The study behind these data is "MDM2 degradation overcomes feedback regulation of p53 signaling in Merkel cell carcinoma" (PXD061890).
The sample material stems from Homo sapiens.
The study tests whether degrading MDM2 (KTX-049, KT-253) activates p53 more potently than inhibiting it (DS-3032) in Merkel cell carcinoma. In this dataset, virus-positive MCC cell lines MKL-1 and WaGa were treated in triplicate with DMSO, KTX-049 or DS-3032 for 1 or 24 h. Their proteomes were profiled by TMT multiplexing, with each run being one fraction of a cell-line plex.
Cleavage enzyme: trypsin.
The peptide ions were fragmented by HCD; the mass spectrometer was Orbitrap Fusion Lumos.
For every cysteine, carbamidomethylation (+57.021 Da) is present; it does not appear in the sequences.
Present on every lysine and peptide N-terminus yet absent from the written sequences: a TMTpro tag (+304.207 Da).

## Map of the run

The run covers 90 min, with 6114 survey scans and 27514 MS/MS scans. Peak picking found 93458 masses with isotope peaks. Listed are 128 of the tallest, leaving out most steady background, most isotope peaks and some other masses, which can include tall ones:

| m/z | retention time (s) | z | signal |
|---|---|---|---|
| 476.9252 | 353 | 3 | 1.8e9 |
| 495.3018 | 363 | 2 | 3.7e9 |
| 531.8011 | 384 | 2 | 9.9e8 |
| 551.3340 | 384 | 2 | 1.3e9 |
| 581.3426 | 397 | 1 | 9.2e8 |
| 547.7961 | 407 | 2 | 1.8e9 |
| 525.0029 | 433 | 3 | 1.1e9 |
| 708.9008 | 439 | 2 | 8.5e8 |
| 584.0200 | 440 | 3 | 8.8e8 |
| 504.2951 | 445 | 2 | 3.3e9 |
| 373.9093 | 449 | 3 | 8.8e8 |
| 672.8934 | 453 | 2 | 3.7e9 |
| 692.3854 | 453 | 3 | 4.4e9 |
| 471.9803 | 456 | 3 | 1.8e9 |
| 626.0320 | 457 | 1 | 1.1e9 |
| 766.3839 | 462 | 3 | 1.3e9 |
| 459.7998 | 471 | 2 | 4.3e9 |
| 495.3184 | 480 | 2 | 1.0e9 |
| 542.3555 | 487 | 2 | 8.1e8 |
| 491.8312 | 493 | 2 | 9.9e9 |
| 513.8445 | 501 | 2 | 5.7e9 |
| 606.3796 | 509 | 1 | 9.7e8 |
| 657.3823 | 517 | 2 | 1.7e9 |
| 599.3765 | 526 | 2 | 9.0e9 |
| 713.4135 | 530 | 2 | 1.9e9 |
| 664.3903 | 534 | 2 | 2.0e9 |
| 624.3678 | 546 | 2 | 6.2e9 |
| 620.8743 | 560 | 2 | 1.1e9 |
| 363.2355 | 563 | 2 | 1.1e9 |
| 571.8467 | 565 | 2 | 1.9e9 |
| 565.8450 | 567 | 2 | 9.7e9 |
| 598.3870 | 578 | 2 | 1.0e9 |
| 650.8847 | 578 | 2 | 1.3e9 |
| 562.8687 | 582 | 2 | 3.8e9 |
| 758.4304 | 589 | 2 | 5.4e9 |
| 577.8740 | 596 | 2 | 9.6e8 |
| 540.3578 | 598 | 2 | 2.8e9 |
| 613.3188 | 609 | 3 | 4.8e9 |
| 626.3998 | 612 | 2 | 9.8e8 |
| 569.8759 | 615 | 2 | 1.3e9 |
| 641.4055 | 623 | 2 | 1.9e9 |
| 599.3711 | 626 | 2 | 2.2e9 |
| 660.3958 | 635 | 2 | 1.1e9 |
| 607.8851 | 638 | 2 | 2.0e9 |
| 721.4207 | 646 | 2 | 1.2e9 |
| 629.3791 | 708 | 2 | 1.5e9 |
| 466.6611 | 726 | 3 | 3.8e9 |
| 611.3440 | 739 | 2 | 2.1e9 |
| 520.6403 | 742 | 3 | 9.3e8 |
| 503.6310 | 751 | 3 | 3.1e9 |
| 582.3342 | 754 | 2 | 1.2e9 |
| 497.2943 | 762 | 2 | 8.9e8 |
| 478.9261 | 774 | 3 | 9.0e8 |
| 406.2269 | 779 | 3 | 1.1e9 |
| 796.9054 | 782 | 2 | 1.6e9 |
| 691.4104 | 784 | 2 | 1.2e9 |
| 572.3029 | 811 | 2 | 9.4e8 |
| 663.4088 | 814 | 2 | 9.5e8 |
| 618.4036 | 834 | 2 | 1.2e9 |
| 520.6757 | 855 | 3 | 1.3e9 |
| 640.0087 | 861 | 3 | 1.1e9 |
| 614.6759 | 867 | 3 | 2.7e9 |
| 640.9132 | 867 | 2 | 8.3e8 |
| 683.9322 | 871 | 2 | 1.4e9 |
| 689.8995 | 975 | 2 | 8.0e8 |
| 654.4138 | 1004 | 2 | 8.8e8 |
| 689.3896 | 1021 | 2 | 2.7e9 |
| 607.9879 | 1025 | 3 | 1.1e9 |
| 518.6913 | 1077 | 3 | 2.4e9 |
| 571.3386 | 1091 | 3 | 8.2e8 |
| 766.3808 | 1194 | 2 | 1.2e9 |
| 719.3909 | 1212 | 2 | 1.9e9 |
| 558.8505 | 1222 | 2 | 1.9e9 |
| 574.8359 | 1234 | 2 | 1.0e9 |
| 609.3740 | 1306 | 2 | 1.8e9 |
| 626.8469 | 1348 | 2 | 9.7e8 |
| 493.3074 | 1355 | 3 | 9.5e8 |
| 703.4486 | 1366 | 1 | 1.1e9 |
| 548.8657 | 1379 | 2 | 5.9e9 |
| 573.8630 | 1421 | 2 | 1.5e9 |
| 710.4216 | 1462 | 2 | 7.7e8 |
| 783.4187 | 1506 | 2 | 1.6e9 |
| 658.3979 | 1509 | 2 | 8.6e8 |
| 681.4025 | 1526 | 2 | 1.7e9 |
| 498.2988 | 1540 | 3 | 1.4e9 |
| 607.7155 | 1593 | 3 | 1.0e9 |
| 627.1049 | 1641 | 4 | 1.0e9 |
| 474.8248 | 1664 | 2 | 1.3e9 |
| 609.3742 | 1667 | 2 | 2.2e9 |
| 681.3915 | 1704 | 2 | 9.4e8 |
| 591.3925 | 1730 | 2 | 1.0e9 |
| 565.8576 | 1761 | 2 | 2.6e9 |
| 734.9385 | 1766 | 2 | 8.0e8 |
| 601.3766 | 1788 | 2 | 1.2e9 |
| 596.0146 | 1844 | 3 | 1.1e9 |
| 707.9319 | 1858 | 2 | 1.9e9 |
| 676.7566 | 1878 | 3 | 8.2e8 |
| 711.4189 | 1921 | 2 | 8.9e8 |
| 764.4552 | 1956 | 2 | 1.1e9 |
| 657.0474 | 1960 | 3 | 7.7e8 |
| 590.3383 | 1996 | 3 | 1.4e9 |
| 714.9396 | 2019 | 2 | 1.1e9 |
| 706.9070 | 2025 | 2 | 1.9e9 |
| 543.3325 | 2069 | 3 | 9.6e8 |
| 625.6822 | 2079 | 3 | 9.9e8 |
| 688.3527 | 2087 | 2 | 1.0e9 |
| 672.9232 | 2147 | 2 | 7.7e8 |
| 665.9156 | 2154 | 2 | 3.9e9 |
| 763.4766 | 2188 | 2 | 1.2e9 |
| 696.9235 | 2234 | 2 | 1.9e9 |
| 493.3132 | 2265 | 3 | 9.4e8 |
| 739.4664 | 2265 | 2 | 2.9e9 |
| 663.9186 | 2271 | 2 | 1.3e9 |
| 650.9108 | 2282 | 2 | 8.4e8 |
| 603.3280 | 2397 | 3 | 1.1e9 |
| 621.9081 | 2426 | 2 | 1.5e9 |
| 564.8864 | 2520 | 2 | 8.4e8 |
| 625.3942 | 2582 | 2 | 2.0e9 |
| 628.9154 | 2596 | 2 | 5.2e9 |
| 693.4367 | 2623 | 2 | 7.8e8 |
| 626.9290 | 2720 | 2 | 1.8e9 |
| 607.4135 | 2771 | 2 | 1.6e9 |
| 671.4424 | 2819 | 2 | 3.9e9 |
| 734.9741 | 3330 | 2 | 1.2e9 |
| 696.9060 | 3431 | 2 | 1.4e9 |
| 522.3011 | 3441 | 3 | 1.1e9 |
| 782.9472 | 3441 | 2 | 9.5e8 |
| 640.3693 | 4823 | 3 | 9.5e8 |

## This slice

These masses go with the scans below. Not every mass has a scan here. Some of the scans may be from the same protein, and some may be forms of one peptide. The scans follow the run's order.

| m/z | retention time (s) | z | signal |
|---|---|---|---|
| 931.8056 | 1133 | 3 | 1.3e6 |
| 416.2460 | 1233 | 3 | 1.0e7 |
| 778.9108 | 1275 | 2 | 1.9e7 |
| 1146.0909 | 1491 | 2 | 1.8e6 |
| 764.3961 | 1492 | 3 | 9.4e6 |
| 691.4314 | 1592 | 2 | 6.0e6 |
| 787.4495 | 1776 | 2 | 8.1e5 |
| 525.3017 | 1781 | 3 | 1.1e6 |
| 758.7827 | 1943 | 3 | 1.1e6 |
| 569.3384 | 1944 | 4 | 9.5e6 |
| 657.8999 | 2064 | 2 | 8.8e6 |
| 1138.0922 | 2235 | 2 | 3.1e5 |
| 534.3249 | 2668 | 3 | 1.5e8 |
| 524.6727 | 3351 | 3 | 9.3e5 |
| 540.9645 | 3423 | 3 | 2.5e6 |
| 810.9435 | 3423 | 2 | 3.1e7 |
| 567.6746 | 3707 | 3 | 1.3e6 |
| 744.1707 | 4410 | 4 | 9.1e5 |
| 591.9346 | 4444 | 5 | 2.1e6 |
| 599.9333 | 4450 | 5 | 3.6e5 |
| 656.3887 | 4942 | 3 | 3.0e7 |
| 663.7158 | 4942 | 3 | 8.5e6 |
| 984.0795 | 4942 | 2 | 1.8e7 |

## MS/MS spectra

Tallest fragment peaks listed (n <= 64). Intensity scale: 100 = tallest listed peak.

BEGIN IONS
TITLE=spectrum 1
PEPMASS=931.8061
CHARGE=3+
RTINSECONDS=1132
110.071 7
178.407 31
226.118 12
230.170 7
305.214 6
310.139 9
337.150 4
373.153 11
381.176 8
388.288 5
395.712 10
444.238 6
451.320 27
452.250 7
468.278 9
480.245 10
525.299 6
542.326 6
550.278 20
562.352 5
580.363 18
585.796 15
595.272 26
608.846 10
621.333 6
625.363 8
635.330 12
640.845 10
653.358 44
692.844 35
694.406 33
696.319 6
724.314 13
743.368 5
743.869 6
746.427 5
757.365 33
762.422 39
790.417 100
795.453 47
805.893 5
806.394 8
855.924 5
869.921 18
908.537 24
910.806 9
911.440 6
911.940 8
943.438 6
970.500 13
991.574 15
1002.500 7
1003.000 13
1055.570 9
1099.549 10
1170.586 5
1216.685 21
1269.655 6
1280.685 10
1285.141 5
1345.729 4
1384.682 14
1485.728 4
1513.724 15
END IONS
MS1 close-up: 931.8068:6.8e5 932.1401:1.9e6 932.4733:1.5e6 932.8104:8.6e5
Identified fragments: b4 (790.417); y4 (795.453); b3 (653.358); a4 (762.422); b10++ (692.844); b11++ (757.365); y3 (694.406); y1 (451.320); int(PPDAVD) (595.272); y5 (908.537); y8-CH4SO (1216.685); b7++ (550.278); y2 (580.363); b13++ (869.921); y6-CH4SO (991.574); b11 (1513.724); b8++ (585.796); b10 (1384.682); y15-CH4SO++ (970.500); y15++ 13C (1003.000); b9++ (635.330); int(PQ) (226.118); int(PQM(ox)) (373.153); int(PPDAV) (480.245); b7 (1099.549); y8-CH4SO++ (608.846); y8 (1280.685); y8++ (640.845); b4++ (395.712); int(PPD) (310.139); y6 (1055.570); b1 (468.278); int(PPDA) (381.176); b12++ 13C (806.394); a3 (625.363); y15++ (1002.500); immonium H (110.071); intact tag (305.214); b9 (1269.655); b14++ (943.438); b2 (525.299); b5++ (444.238); b12++ (805.893); b8 (1170.586); y2-H2O (562.352); y9-CH4SO (1345.729); a11 (1485.728)
Proposed peptides:
1) YGQHPPDAVDEPQM(ox)LTNEK [0.99]
Source protein: DNA (cytosine-5)-methyltransferase 1 (DNMT1, P26358)

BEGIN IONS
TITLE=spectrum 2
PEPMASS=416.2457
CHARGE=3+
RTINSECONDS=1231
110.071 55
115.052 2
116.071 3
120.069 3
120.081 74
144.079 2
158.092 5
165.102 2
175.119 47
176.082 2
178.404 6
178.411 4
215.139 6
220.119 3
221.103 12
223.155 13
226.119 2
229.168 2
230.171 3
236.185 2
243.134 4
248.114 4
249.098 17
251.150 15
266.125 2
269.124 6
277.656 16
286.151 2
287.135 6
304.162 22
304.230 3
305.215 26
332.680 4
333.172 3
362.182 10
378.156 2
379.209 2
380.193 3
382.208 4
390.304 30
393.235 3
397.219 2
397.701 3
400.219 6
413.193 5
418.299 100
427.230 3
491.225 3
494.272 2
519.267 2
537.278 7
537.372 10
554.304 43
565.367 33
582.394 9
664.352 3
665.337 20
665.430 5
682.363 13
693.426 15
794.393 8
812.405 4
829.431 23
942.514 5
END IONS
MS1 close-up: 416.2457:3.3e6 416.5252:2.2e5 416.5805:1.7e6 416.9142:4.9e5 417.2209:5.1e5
Identified fragments: b1 (418.299); immonium F (120.081); immonium H (110.071); y1 (175.119); y4 (554.304); b2 (565.367); a1 (390.304); intact tag (305.215); y6 (829.431); y2 (304.162); y5-NH3 (665.337); y4++ (277.656); int(HL) (251.150); b3 (693.426); y5 (682.363); int(HL-CO) (223.155); int(HLE-H2O) (362.182); a2 (537.372); y4-NH3 (537.278); y2-NH3 (287.135); int(LE-CO) (215.139); y3-NH3 (400.219); a3 (665.430); int(FQH) (413.193); y1-NH3 (158.092); y5-H2O++ (332.680); int(LE) (243.134); y6-NH3 (812.405); y5-NH3++ (333.172); y5-H2O (664.352); int(HLE) (380.193); y2-H2O (286.151); int(QH) (266.125); int(QHL) (379.209)
Proposed peptides:
1) LFQHLER [0.95]
Source protein: ATP-binding cassette sub-family A member 2 (ABCA2, Q9BZC7)

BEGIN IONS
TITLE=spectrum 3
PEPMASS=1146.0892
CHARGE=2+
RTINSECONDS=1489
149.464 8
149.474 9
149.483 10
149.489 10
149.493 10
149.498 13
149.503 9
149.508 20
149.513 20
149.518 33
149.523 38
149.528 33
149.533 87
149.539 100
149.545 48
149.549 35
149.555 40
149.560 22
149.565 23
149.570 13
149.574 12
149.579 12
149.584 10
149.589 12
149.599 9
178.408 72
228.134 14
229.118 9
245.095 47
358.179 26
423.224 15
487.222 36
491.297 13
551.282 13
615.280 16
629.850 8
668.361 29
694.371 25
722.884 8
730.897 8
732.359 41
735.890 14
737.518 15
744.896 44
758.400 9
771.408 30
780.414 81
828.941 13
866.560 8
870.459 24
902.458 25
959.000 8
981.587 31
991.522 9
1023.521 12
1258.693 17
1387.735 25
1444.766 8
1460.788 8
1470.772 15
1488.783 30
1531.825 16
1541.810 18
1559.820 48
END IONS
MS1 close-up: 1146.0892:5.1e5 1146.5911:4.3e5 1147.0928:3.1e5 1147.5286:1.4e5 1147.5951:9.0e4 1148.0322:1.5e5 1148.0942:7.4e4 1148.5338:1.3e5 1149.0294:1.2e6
Identified fragments: b8++ (780.414); b8 (1559.820); b7++ (744.896); y6 (732.359); int(PM(ox)LE) (487.222); b3 (981.587); b7 (1488.783); b8-H2O++ (771.408); y6-CH4SO (668.361); int(PM(ox)L) (358.179); b10++ (902.458); b6 (1387.735); b8-H2O (1541.810); b5 (1258.693); int(PM(ox)LEQ) (615.280); a8 (1531.825); b7-H2O (1470.772); b1 (737.518); y2-H2O (228.134); b7-H2O++ (735.890); b9++ (828.941); b12++ (1023.521); y2-NH3 (229.118); b2 (866.560); a7 (1460.788); b11++ (959.000)
Proposed peptides:
1) KEDYNETAPM(ox)LEQV [0.99]
Source protein: a variant or close relative of PHD finger protein 20-like protein 1 (PHF20L1, A8MW92)

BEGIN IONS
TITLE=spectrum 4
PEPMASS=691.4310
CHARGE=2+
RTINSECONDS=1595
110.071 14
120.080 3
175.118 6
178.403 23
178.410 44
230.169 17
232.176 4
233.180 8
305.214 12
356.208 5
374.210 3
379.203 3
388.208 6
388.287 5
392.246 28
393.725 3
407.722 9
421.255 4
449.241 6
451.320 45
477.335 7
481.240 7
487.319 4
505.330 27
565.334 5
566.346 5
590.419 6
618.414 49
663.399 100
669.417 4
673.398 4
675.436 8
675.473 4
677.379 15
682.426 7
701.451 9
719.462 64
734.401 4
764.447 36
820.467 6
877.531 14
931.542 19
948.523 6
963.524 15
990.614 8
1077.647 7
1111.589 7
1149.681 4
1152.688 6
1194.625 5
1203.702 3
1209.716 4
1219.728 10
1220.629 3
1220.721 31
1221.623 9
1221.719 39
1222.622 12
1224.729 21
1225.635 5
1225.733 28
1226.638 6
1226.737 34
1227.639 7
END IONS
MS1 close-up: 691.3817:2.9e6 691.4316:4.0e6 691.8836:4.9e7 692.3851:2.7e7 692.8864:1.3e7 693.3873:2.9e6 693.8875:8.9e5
Identified fragments: y3 (663.399); b4 (719.462); b3 (618.414); y1 (451.320); y4 (764.447); b1 (392.246); b2 (505.330); b6 (931.542); y5 (877.531); intact tag (305.214); b4-H2O (701.451); y6 (990.614); prec-H2O++ (682.426); a2 (477.335); a3 (590.419); y2 (566.346); b2-H2O (487.319); y4-NH3++ (374.210)
Proposed peptides:
1) SLLTPDK [0.99]
Source protein: Regulator of G-protein signaling 3 (RGS3, P49796)

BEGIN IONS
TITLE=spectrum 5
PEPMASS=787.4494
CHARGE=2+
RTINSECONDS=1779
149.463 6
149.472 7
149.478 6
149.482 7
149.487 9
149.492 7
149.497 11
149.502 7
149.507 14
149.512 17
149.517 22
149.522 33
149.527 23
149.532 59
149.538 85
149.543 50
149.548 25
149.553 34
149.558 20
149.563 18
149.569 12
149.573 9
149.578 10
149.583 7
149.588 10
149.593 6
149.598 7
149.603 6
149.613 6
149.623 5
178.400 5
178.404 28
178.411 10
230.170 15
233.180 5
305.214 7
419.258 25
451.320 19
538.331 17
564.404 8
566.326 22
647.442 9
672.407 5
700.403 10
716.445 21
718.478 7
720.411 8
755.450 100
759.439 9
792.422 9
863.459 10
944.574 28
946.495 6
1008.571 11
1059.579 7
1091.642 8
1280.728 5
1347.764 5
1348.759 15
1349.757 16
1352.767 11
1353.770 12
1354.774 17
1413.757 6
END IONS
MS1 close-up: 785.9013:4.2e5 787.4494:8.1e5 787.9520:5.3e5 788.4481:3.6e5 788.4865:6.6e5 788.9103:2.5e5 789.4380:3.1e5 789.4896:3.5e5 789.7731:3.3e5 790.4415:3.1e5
Identified fragments: prec-CH4SO++ (755.450); y6-CH4SO (944.574); b1 (419.258); b2 (566.326); y1 (451.320); a2 (538.331); y6 (1008.571); b5 (863.459); y3-CH4SO (647.442); b4 (792.422); y2 (564.404); y7-CH4SO (1091.642); intact tag (305.214); b7-CH4SO (1059.579); y4-CH4SO (718.478); b6-CH4SO (946.495)
Proposed peptides:
1) NFPEAM(ox)LK [0.90]
Source protein: ATP-binding cassette sub-family A member 2 (ABCA2, Q9BZC7)

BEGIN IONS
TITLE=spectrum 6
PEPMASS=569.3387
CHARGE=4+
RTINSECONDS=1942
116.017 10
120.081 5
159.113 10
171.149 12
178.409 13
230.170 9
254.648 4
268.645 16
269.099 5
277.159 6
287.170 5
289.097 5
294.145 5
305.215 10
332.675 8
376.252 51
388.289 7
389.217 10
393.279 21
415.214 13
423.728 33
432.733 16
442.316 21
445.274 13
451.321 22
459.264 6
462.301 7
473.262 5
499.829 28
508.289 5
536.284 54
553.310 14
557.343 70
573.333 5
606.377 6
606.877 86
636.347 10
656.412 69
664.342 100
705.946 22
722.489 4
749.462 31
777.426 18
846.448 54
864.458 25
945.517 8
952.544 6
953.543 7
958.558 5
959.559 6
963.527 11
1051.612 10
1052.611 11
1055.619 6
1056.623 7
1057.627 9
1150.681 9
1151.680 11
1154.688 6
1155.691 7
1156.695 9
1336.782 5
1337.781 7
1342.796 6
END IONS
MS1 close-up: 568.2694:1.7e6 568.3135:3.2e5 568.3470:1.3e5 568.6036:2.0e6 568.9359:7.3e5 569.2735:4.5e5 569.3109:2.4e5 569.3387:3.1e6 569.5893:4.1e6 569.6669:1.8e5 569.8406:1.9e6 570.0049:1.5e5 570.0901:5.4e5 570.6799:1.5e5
Identified fragments: b3 (664.342); y5++ (606.877); y4++ (557.343); y6++ (656.412); b2 (536.284); b5-H2O (846.448); b1 (376.252); y8++ (749.462); y3++ (499.829); b5 (864.458); y1 (451.321); y7++ (705.946); y2++ (442.316); b4 (777.426); b6 (963.527); a3 (636.347); intact tag (305.215); b6-H2O (945.517); a2 (508.289); int(CQ) (289.097)
Proposed peptides:
1) ACQLSVVVDDKK [0.99]
Source protein: DNA (cytosine-5)-methyltransferase 1 (DNMT1, P26358)

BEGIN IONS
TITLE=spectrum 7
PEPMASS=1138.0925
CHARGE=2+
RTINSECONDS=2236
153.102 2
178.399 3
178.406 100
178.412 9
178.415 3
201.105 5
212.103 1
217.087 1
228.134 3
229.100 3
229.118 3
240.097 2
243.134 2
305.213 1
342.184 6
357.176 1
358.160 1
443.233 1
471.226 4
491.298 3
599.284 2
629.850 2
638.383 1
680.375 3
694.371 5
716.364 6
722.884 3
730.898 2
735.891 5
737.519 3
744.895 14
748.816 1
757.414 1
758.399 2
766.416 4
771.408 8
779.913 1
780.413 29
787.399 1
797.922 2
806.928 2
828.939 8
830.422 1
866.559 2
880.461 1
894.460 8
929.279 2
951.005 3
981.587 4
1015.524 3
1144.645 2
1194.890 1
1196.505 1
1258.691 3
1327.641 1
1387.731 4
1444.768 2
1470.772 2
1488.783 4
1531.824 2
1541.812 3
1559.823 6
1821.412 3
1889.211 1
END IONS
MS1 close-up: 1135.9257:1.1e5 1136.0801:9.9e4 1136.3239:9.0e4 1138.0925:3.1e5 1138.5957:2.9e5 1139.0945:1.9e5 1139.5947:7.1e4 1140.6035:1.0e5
Against scan 3, the neutral mass is about 15.99 Da lighter. Recurring here: that scan's b3, b5, b6, b7, b7++, b8, b8++ and b9++. Shifted by that mass, divided by the ion's charge: that scan's b10++ to 894.460, b11++ to 951.005, b12++ to 1015.524, y6 to 716.364.
Identified fragments: b8++ (780.413); b7++ (744.895); b10++ (894.460); b9++ (828.939); b8-H2O++ (771.408); b8 (1559.823); int(PML) (342.184); y6 (716.364); b7-H2O++ (735.891); b7 (1488.783); b6 (1387.731); int(PMLE) (471.226); b3 (981.587); b11++ (951.005); b5 (1258.691); y2-H2O (228.134); b8-H2O (1541.812); b12++ (1015.524); y2-NH3 (229.118); b1 (737.519); a8 (1531.824); b7-H2O (1470.772); b2 (866.559); b4 (1144.645); int(PMLEQ) (599.284); y7 (787.399); y3-H2O (357.176); y3-NH3 (358.160); intact tag (305.213)
Proposed peptides:
1) KEDYNETAPMLEQV [0.99]
Source protein: a variant or close relative of PHD finger protein 20-like protein 1 (PHF20L1, A8MW92)

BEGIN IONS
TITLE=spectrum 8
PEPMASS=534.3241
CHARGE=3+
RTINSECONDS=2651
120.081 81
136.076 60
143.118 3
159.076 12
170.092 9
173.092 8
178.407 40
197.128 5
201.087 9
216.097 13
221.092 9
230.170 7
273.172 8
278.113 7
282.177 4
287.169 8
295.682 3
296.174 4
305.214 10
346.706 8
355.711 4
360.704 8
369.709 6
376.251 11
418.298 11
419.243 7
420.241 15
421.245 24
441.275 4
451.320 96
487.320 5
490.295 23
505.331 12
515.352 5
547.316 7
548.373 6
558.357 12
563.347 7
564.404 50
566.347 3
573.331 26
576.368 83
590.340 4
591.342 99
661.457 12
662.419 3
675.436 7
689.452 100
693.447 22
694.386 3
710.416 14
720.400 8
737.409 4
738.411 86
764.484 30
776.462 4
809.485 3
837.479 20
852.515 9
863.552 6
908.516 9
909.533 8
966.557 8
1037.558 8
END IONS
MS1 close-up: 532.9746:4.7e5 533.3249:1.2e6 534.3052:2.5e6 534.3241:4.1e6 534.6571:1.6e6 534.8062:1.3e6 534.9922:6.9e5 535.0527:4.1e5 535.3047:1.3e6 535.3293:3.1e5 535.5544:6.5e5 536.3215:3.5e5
Identified fragments: b3 (591.342); y1 (451.320); b4 (738.411); immonium F (120.081); y2 (564.404); y4 (764.484); b3-H2O (573.331); b2 (490.295); y3 (693.447); b5 (837.479); a4 (710.416); int(NT) (216.097); b1 (376.251); intact tag (305.214); b6 (908.516); int(AE) (201.087); b4-H2O (720.400); b7 (1037.558); int(AE-CO) (173.092); a3 (563.347); y3-H2O (675.436); y5 (863.552); a5 (809.485)
Proposed peptides:
1) ANTFVAELK [0.99]
Source protein: Malate dehydrogenase, mitochondrial (MDH2, P40926)

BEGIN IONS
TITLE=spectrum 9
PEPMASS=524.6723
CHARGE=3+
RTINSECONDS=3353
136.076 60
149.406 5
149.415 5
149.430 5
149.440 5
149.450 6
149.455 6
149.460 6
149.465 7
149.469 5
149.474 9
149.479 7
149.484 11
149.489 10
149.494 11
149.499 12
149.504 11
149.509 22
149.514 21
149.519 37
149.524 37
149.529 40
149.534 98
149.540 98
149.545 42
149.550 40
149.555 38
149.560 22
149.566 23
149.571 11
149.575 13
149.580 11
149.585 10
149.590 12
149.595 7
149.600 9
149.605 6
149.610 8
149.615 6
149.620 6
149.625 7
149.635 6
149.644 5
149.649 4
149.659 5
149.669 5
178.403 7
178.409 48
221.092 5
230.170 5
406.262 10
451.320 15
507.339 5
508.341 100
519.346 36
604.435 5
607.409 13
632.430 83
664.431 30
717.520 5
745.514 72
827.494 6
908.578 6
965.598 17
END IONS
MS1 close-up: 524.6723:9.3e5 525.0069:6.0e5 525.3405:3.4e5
Identified fragments: y2 (508.341); b3 (632.430); b4 (745.514); immonium Y (136.076); b2 (519.346); y4 (664.431); b6 (965.598); y1 (451.320); y3 (607.409); b1 (406.262); y5 (827.494); b5 (908.578); a4 (717.520); a3 (604.435)
Proposed peptides:
1) TILLYGVGK [0.99]
Source protein: Mediator of RNA polymerase II transcription subunit 12-like protein (MED12L, Q86YW9)

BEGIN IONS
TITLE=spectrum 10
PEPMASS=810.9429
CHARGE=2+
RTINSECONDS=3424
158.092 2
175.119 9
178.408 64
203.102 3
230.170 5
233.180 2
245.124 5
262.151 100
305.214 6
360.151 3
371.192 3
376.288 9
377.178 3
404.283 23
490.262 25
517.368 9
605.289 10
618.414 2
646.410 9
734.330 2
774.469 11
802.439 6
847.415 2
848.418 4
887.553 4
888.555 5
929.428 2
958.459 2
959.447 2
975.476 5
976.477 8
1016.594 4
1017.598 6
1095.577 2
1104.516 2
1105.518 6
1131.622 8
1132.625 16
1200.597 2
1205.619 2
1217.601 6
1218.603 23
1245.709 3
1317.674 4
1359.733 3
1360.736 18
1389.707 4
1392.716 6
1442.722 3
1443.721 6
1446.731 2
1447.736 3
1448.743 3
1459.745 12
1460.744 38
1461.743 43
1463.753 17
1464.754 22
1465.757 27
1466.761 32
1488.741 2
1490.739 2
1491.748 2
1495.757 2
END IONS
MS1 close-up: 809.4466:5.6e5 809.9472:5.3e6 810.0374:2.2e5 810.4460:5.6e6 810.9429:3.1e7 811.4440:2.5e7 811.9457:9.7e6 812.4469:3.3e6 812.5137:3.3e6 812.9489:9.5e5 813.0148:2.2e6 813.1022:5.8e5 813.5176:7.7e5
Identified fragments: y2 (262.151); y4 (490.262); b1 (404.283); b4 (774.469); y5 (605.289); b3 (646.410); b2 (517.368); a1 (376.288); y1 (175.119); b7 (1131.622); y10 (1217.601); intact tag (305.214); y2-NH3 (245.124); y8 (975.476); b5 (887.553); b6 (1016.594); int(LEQ) (371.192); y3 (377.178); b9 (1359.733); y3-NH3 (360.151); y1-NH3 (158.092); y6 (734.330); y9 (1104.516); y7 (847.415); a3 (618.414)
Proposed peptides:
1) VLEQLEDLDSR [0.99]
Source protein: DNA (cytosine-5)-methyltransferase 1 (DNMT1, P26358)

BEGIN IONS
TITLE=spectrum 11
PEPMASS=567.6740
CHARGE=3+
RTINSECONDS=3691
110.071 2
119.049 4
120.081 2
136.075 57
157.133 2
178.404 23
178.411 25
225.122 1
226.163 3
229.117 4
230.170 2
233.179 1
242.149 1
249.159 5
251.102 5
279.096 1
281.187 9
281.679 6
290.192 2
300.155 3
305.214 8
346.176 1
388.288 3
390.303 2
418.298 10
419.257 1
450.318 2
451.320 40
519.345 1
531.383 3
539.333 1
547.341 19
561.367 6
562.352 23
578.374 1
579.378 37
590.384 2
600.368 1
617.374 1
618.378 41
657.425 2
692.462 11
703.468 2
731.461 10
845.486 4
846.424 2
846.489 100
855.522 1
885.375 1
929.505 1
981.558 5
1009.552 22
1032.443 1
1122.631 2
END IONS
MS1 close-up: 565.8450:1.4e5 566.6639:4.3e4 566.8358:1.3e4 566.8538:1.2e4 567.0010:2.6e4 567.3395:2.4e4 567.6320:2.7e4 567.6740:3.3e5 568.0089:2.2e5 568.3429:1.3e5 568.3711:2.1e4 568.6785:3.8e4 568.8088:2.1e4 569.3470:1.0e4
Identified fragments: b5 (846.489); immonium Y (136.075); b3 (618.378); y1 (451.320); y2 (579.378); y2-NH3 (562.352); b6 (1009.552); b2 (547.341); y3 (692.462); b4 (731.461); b1 (418.298); intact tag (305.214); y2-NH3++ (281.679); y2-H2O (561.367); int(DY-CO) (251.102); a6 (981.558); int(LD) (229.117); int(ALD) (300.155); y1++ (226.163); a1 (390.303); a3 (590.384); y2++ (290.192); b7 (1122.631); a4 (703.468); a2 (519.345); b3-H2O (600.368); y4 (855.522); int(LQ) (242.149); int(DY) (279.096)
Proposed peptides:
1) LEALDYLQK [0.99]
Source protein: PHD finger protein 20-like protein 1 (PHF20L1, A8MW92)

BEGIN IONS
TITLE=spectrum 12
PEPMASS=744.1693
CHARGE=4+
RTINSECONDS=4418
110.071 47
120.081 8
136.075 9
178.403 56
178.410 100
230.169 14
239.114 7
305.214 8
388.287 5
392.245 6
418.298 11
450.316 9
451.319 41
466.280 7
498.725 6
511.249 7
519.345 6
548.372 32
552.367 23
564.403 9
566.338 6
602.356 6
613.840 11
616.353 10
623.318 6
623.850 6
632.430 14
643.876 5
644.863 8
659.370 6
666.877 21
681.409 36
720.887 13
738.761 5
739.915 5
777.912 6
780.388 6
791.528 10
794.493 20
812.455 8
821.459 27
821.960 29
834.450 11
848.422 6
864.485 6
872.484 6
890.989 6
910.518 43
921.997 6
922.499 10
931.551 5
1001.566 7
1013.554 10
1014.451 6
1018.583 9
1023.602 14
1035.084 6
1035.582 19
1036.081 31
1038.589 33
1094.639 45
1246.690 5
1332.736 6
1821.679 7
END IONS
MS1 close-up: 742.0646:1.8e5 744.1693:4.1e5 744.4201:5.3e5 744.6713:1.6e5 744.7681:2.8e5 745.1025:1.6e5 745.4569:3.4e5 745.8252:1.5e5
Identified fragments: immonium H (110.071); b7 (1094.639); b5 (910.518); y1 (451.319); y3 (681.409); y13++ 13C (821.960); y13++ (821.459); y2 (552.367); b9++ (666.877); y4 (794.493); b6 (1023.602); b3 (632.430); b1 (418.298); b8++ (616.353); b15++ 13C (922.499); y6 (1018.583); immonium Y (136.075); intact tag (305.214); y13-H2O++ (812.455); y5++ (466.280); int(PGVAAD) (511.249); int(HT) (239.114); y6-NH3 (1001.566); y8++ (623.850); y9++ (659.370); b15++ (921.997); y7++ (566.338); b2 (519.345); b9 (1332.736); b14++ (864.485); y5 (931.551); prec-NH3++++ (739.915); y8 (1246.690)
Proposed peptides:
1) LTLYDIAHTPGVAADLSHIETK [0.99]
Source protein: Malate dehydrogenase, mitochondrial (MDH2, P40926)

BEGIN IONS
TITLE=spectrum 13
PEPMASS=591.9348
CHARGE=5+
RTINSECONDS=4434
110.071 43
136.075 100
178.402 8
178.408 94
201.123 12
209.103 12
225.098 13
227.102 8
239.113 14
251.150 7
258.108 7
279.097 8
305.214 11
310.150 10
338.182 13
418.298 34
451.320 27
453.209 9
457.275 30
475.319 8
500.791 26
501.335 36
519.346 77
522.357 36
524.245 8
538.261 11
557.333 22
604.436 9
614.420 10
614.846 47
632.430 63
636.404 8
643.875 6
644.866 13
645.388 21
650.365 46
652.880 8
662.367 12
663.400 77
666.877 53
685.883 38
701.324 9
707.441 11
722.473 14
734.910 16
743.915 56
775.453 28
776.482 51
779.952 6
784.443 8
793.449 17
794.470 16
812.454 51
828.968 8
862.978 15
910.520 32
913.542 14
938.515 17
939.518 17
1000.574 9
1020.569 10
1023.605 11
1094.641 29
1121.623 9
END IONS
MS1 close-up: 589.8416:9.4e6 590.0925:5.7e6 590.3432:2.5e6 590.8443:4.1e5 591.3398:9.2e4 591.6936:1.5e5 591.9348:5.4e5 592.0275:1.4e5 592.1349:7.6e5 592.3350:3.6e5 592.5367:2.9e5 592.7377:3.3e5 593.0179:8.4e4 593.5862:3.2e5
Compared with scan 12, the neutral mass is about 18.01 Da lighter. Recurring here: that scan's b1, b2, b3, b5, b6, b7, b9++ and y1. Moved by the same mass, divided by the ion's charge: scan 12's y3 to 663.400, y4 to 776.482, y5 to 913.542, y5++ to 457.275, y6 to 1000.574.
Identified fragments: immonium Y (136.075); b2 (519.346); y3 (663.400); b3 (632.430); b11++ (743.915); b9++ (666.877); y13++ (812.454); y4 (776.482); y8++ (614.846); y9++ (650.365); immonium H (110.071); y10++ (685.883); b2-H2O (501.335); b1 (418.298); b5 (910.520); y5++ (457.275); b7 (1094.641); y1 (451.320); y6++ (500.791); y7++ (557.333); y3-H2O (645.388); b12++ (793.449); b11-H2O++ (734.910); y14++ (862.978); int(HT) (239.113); y5 (913.542); int(SH) (225.098); int(LSH) (338.182); int(LS) (201.123); int(AH) (209.103); intact tag (305.214); b6 (1023.605); b3-H2O (614.420); int(AHT) (310.150); y6 (1000.574); int(DLSH) (453.209); a3 (604.436); b13++ (828.968); int(YD) (279.097); b12-H2O++ (784.443); int(HI) (251.150); int(AAD) (258.108)
Proposed peptides:
1) LTLYDIAHTPGVAADLSHIET(-h2o)K [0.65]
2) LTLYDIAHTPGVAADLSHIE(-h2o)TK [0.20]
The site of the modification is ambiguous.
Source protein: Malate dehydrogenase, mitochondrial (MDH2, P40926)

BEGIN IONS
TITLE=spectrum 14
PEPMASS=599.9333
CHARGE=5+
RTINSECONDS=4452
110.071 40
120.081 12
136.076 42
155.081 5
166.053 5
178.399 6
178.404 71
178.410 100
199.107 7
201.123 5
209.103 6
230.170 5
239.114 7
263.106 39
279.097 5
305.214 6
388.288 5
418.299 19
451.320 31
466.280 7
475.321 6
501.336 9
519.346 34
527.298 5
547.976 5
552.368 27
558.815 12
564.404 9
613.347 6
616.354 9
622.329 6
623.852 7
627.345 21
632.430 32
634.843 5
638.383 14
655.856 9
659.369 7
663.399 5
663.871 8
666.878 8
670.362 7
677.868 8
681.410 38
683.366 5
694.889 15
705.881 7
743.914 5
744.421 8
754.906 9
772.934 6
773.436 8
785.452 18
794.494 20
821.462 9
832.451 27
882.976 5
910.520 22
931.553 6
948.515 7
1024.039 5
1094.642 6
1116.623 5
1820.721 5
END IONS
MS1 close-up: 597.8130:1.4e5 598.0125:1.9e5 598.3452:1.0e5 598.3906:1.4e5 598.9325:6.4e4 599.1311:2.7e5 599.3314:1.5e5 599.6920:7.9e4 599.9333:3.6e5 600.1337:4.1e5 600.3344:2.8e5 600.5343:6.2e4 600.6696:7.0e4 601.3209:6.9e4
Identified fragments: none made
Proposed peptides: unidentified

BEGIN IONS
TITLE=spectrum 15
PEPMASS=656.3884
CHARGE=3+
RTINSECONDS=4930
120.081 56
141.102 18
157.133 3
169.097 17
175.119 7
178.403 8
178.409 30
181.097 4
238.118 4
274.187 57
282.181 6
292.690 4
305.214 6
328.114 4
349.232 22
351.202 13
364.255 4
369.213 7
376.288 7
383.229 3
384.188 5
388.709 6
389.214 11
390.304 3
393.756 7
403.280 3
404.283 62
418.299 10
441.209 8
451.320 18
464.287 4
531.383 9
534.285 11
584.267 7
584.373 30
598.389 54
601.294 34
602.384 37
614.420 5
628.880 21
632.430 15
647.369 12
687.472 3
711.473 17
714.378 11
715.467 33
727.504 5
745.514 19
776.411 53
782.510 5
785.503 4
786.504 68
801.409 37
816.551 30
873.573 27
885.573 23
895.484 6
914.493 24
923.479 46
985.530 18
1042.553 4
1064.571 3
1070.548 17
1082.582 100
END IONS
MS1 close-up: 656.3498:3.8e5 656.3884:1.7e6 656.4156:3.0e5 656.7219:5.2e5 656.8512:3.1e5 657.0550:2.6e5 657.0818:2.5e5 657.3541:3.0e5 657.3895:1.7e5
Identified fragments: y10 (1082.582); b5 (786.504); b1 (404.283); y2 (274.187); b3 (602.384); y7 (801.409); y5 (601.294); b4 (715.467); b3-H2O (584.373); y8 (914.493); b6 (885.573); int(PA-CO) (141.102); y9 (985.530); int(PA) (169.097); y6 (714.378); y3 (389.214); y1 (175.119); a1 (376.288); int(PAIS) (369.213); y5-NH3 (584.267); int(PAI) (282.181); intact tag (305.214); int(PDD) (328.114); a4 (687.472); int(PTLA) (383.229); y10-H2O (1064.571)
Proposed peptides:
1) VPTLAVPAISLPDDVR [0.99]
Source protein: DNA (cytosine-5)-methyltransferase 1 (DNMT1, P26358)
Probably co-isolated: IITLAGPTNAIFK (3+, m/z 656.41): y1 (451.320); b2 (531.383); y2 (598.389); b3 (632.430); y3 (711.473); b4 (745.514); y4 (782.510); b5 (816.551); b6 (873.573)

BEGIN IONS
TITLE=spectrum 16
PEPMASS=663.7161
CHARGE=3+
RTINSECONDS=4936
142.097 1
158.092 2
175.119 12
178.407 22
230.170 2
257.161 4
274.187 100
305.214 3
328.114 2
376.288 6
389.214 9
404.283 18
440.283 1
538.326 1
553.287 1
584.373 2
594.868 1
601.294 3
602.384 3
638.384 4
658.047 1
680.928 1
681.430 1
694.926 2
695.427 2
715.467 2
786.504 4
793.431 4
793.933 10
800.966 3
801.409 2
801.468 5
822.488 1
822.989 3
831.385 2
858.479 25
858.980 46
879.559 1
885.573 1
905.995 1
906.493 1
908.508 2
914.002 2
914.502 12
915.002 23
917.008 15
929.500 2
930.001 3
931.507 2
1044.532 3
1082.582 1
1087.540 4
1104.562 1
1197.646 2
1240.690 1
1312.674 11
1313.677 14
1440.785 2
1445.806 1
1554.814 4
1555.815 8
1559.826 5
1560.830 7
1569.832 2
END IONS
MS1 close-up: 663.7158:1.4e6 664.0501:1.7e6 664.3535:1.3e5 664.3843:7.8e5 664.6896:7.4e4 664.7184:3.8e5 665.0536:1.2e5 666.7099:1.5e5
Identified fragments: none made
Proposed peptides: unknown

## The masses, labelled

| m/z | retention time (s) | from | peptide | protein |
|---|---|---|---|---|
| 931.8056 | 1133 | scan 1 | YGQHPPDAVDEPQM(ox)LTNEK | DNMT1 |
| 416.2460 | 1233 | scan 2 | LFQHLER | ABCA2 |
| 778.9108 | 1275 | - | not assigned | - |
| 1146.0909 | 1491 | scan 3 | KEDYNETAPM(ox)LEQV | a variant or close relative of PHF20L1 |
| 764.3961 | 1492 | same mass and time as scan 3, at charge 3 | KEDYNETAPM(ox)LEQV | a variant or close relative of PHF20L1 |
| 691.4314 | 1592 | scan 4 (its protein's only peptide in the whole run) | SLLTPDK | RGS3 (rests on one peptide) |
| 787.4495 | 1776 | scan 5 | NFPEAM(ox)LK | ABCA2 |
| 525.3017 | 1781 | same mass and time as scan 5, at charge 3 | NFPEAM(ox)LK | ABCA2 |
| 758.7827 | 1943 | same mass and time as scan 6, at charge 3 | ACQLSVVVDDKK | DNMT1 |
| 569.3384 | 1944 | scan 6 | ACQLSVVVDDKK | DNMT1 |
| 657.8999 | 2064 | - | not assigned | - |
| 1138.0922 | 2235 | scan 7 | KEDYNETAPMLEQV | a variant or close relative of PHF20L1 |
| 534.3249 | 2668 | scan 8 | ANTFVAELK | MDH2 |
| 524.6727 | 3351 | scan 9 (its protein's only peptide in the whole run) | TILLYGVGK | MED12L (rests on one peptide) |
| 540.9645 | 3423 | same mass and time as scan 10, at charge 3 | VLEQLEDLDSR | DNMT1 |
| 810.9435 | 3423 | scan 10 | VLEQLEDLDSR | DNMT1 |
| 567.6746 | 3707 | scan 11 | LEALDYLQK | PHF20L1 |
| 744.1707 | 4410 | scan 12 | LTLYDIAHTPGVAADLSHIETK | MDH2 |
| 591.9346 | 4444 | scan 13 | LTLYDIAHTPGVAADLSHIET(-h2o)K (site uncertain) | MDH2 |
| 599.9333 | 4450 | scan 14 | not assigned | - |
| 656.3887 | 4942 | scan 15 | VPTLAVPAISLPDDVR | DNMT1 |
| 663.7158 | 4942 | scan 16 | not assigned | - |
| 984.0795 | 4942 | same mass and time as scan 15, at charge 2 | VPTLAVPAISLPDDVR | DNMT1 |

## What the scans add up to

- Scans 1, 6, 10 and 15: 4 peptides of DNA (cytosine-5)-methyltransferase 1 (DNMT1, P26358). These scans cover residues 10-25, 367-385, 910-920 and 1338-1349 of its 1616 residues.
- Scans 2 and 5: 2 peptides of ATP-binding cassette sub-family A member 2 (ABCA2, Q9BZC7). These scans cover residues 1291-1297 and 2302-2309 of its 2435 residues.
- Scans 3, 7 and 11: 2 peptides of PHD finger protein 20-like protein 1 (PHF20L1, A8MW92) or of its close relatives.
- Scans 8, 12 and 13: 2 peptides of Malate dehydrogenase, mitochondrial (MDH2, P40926). These scans cover residues 53-74 and 177-185 of its 338 residues.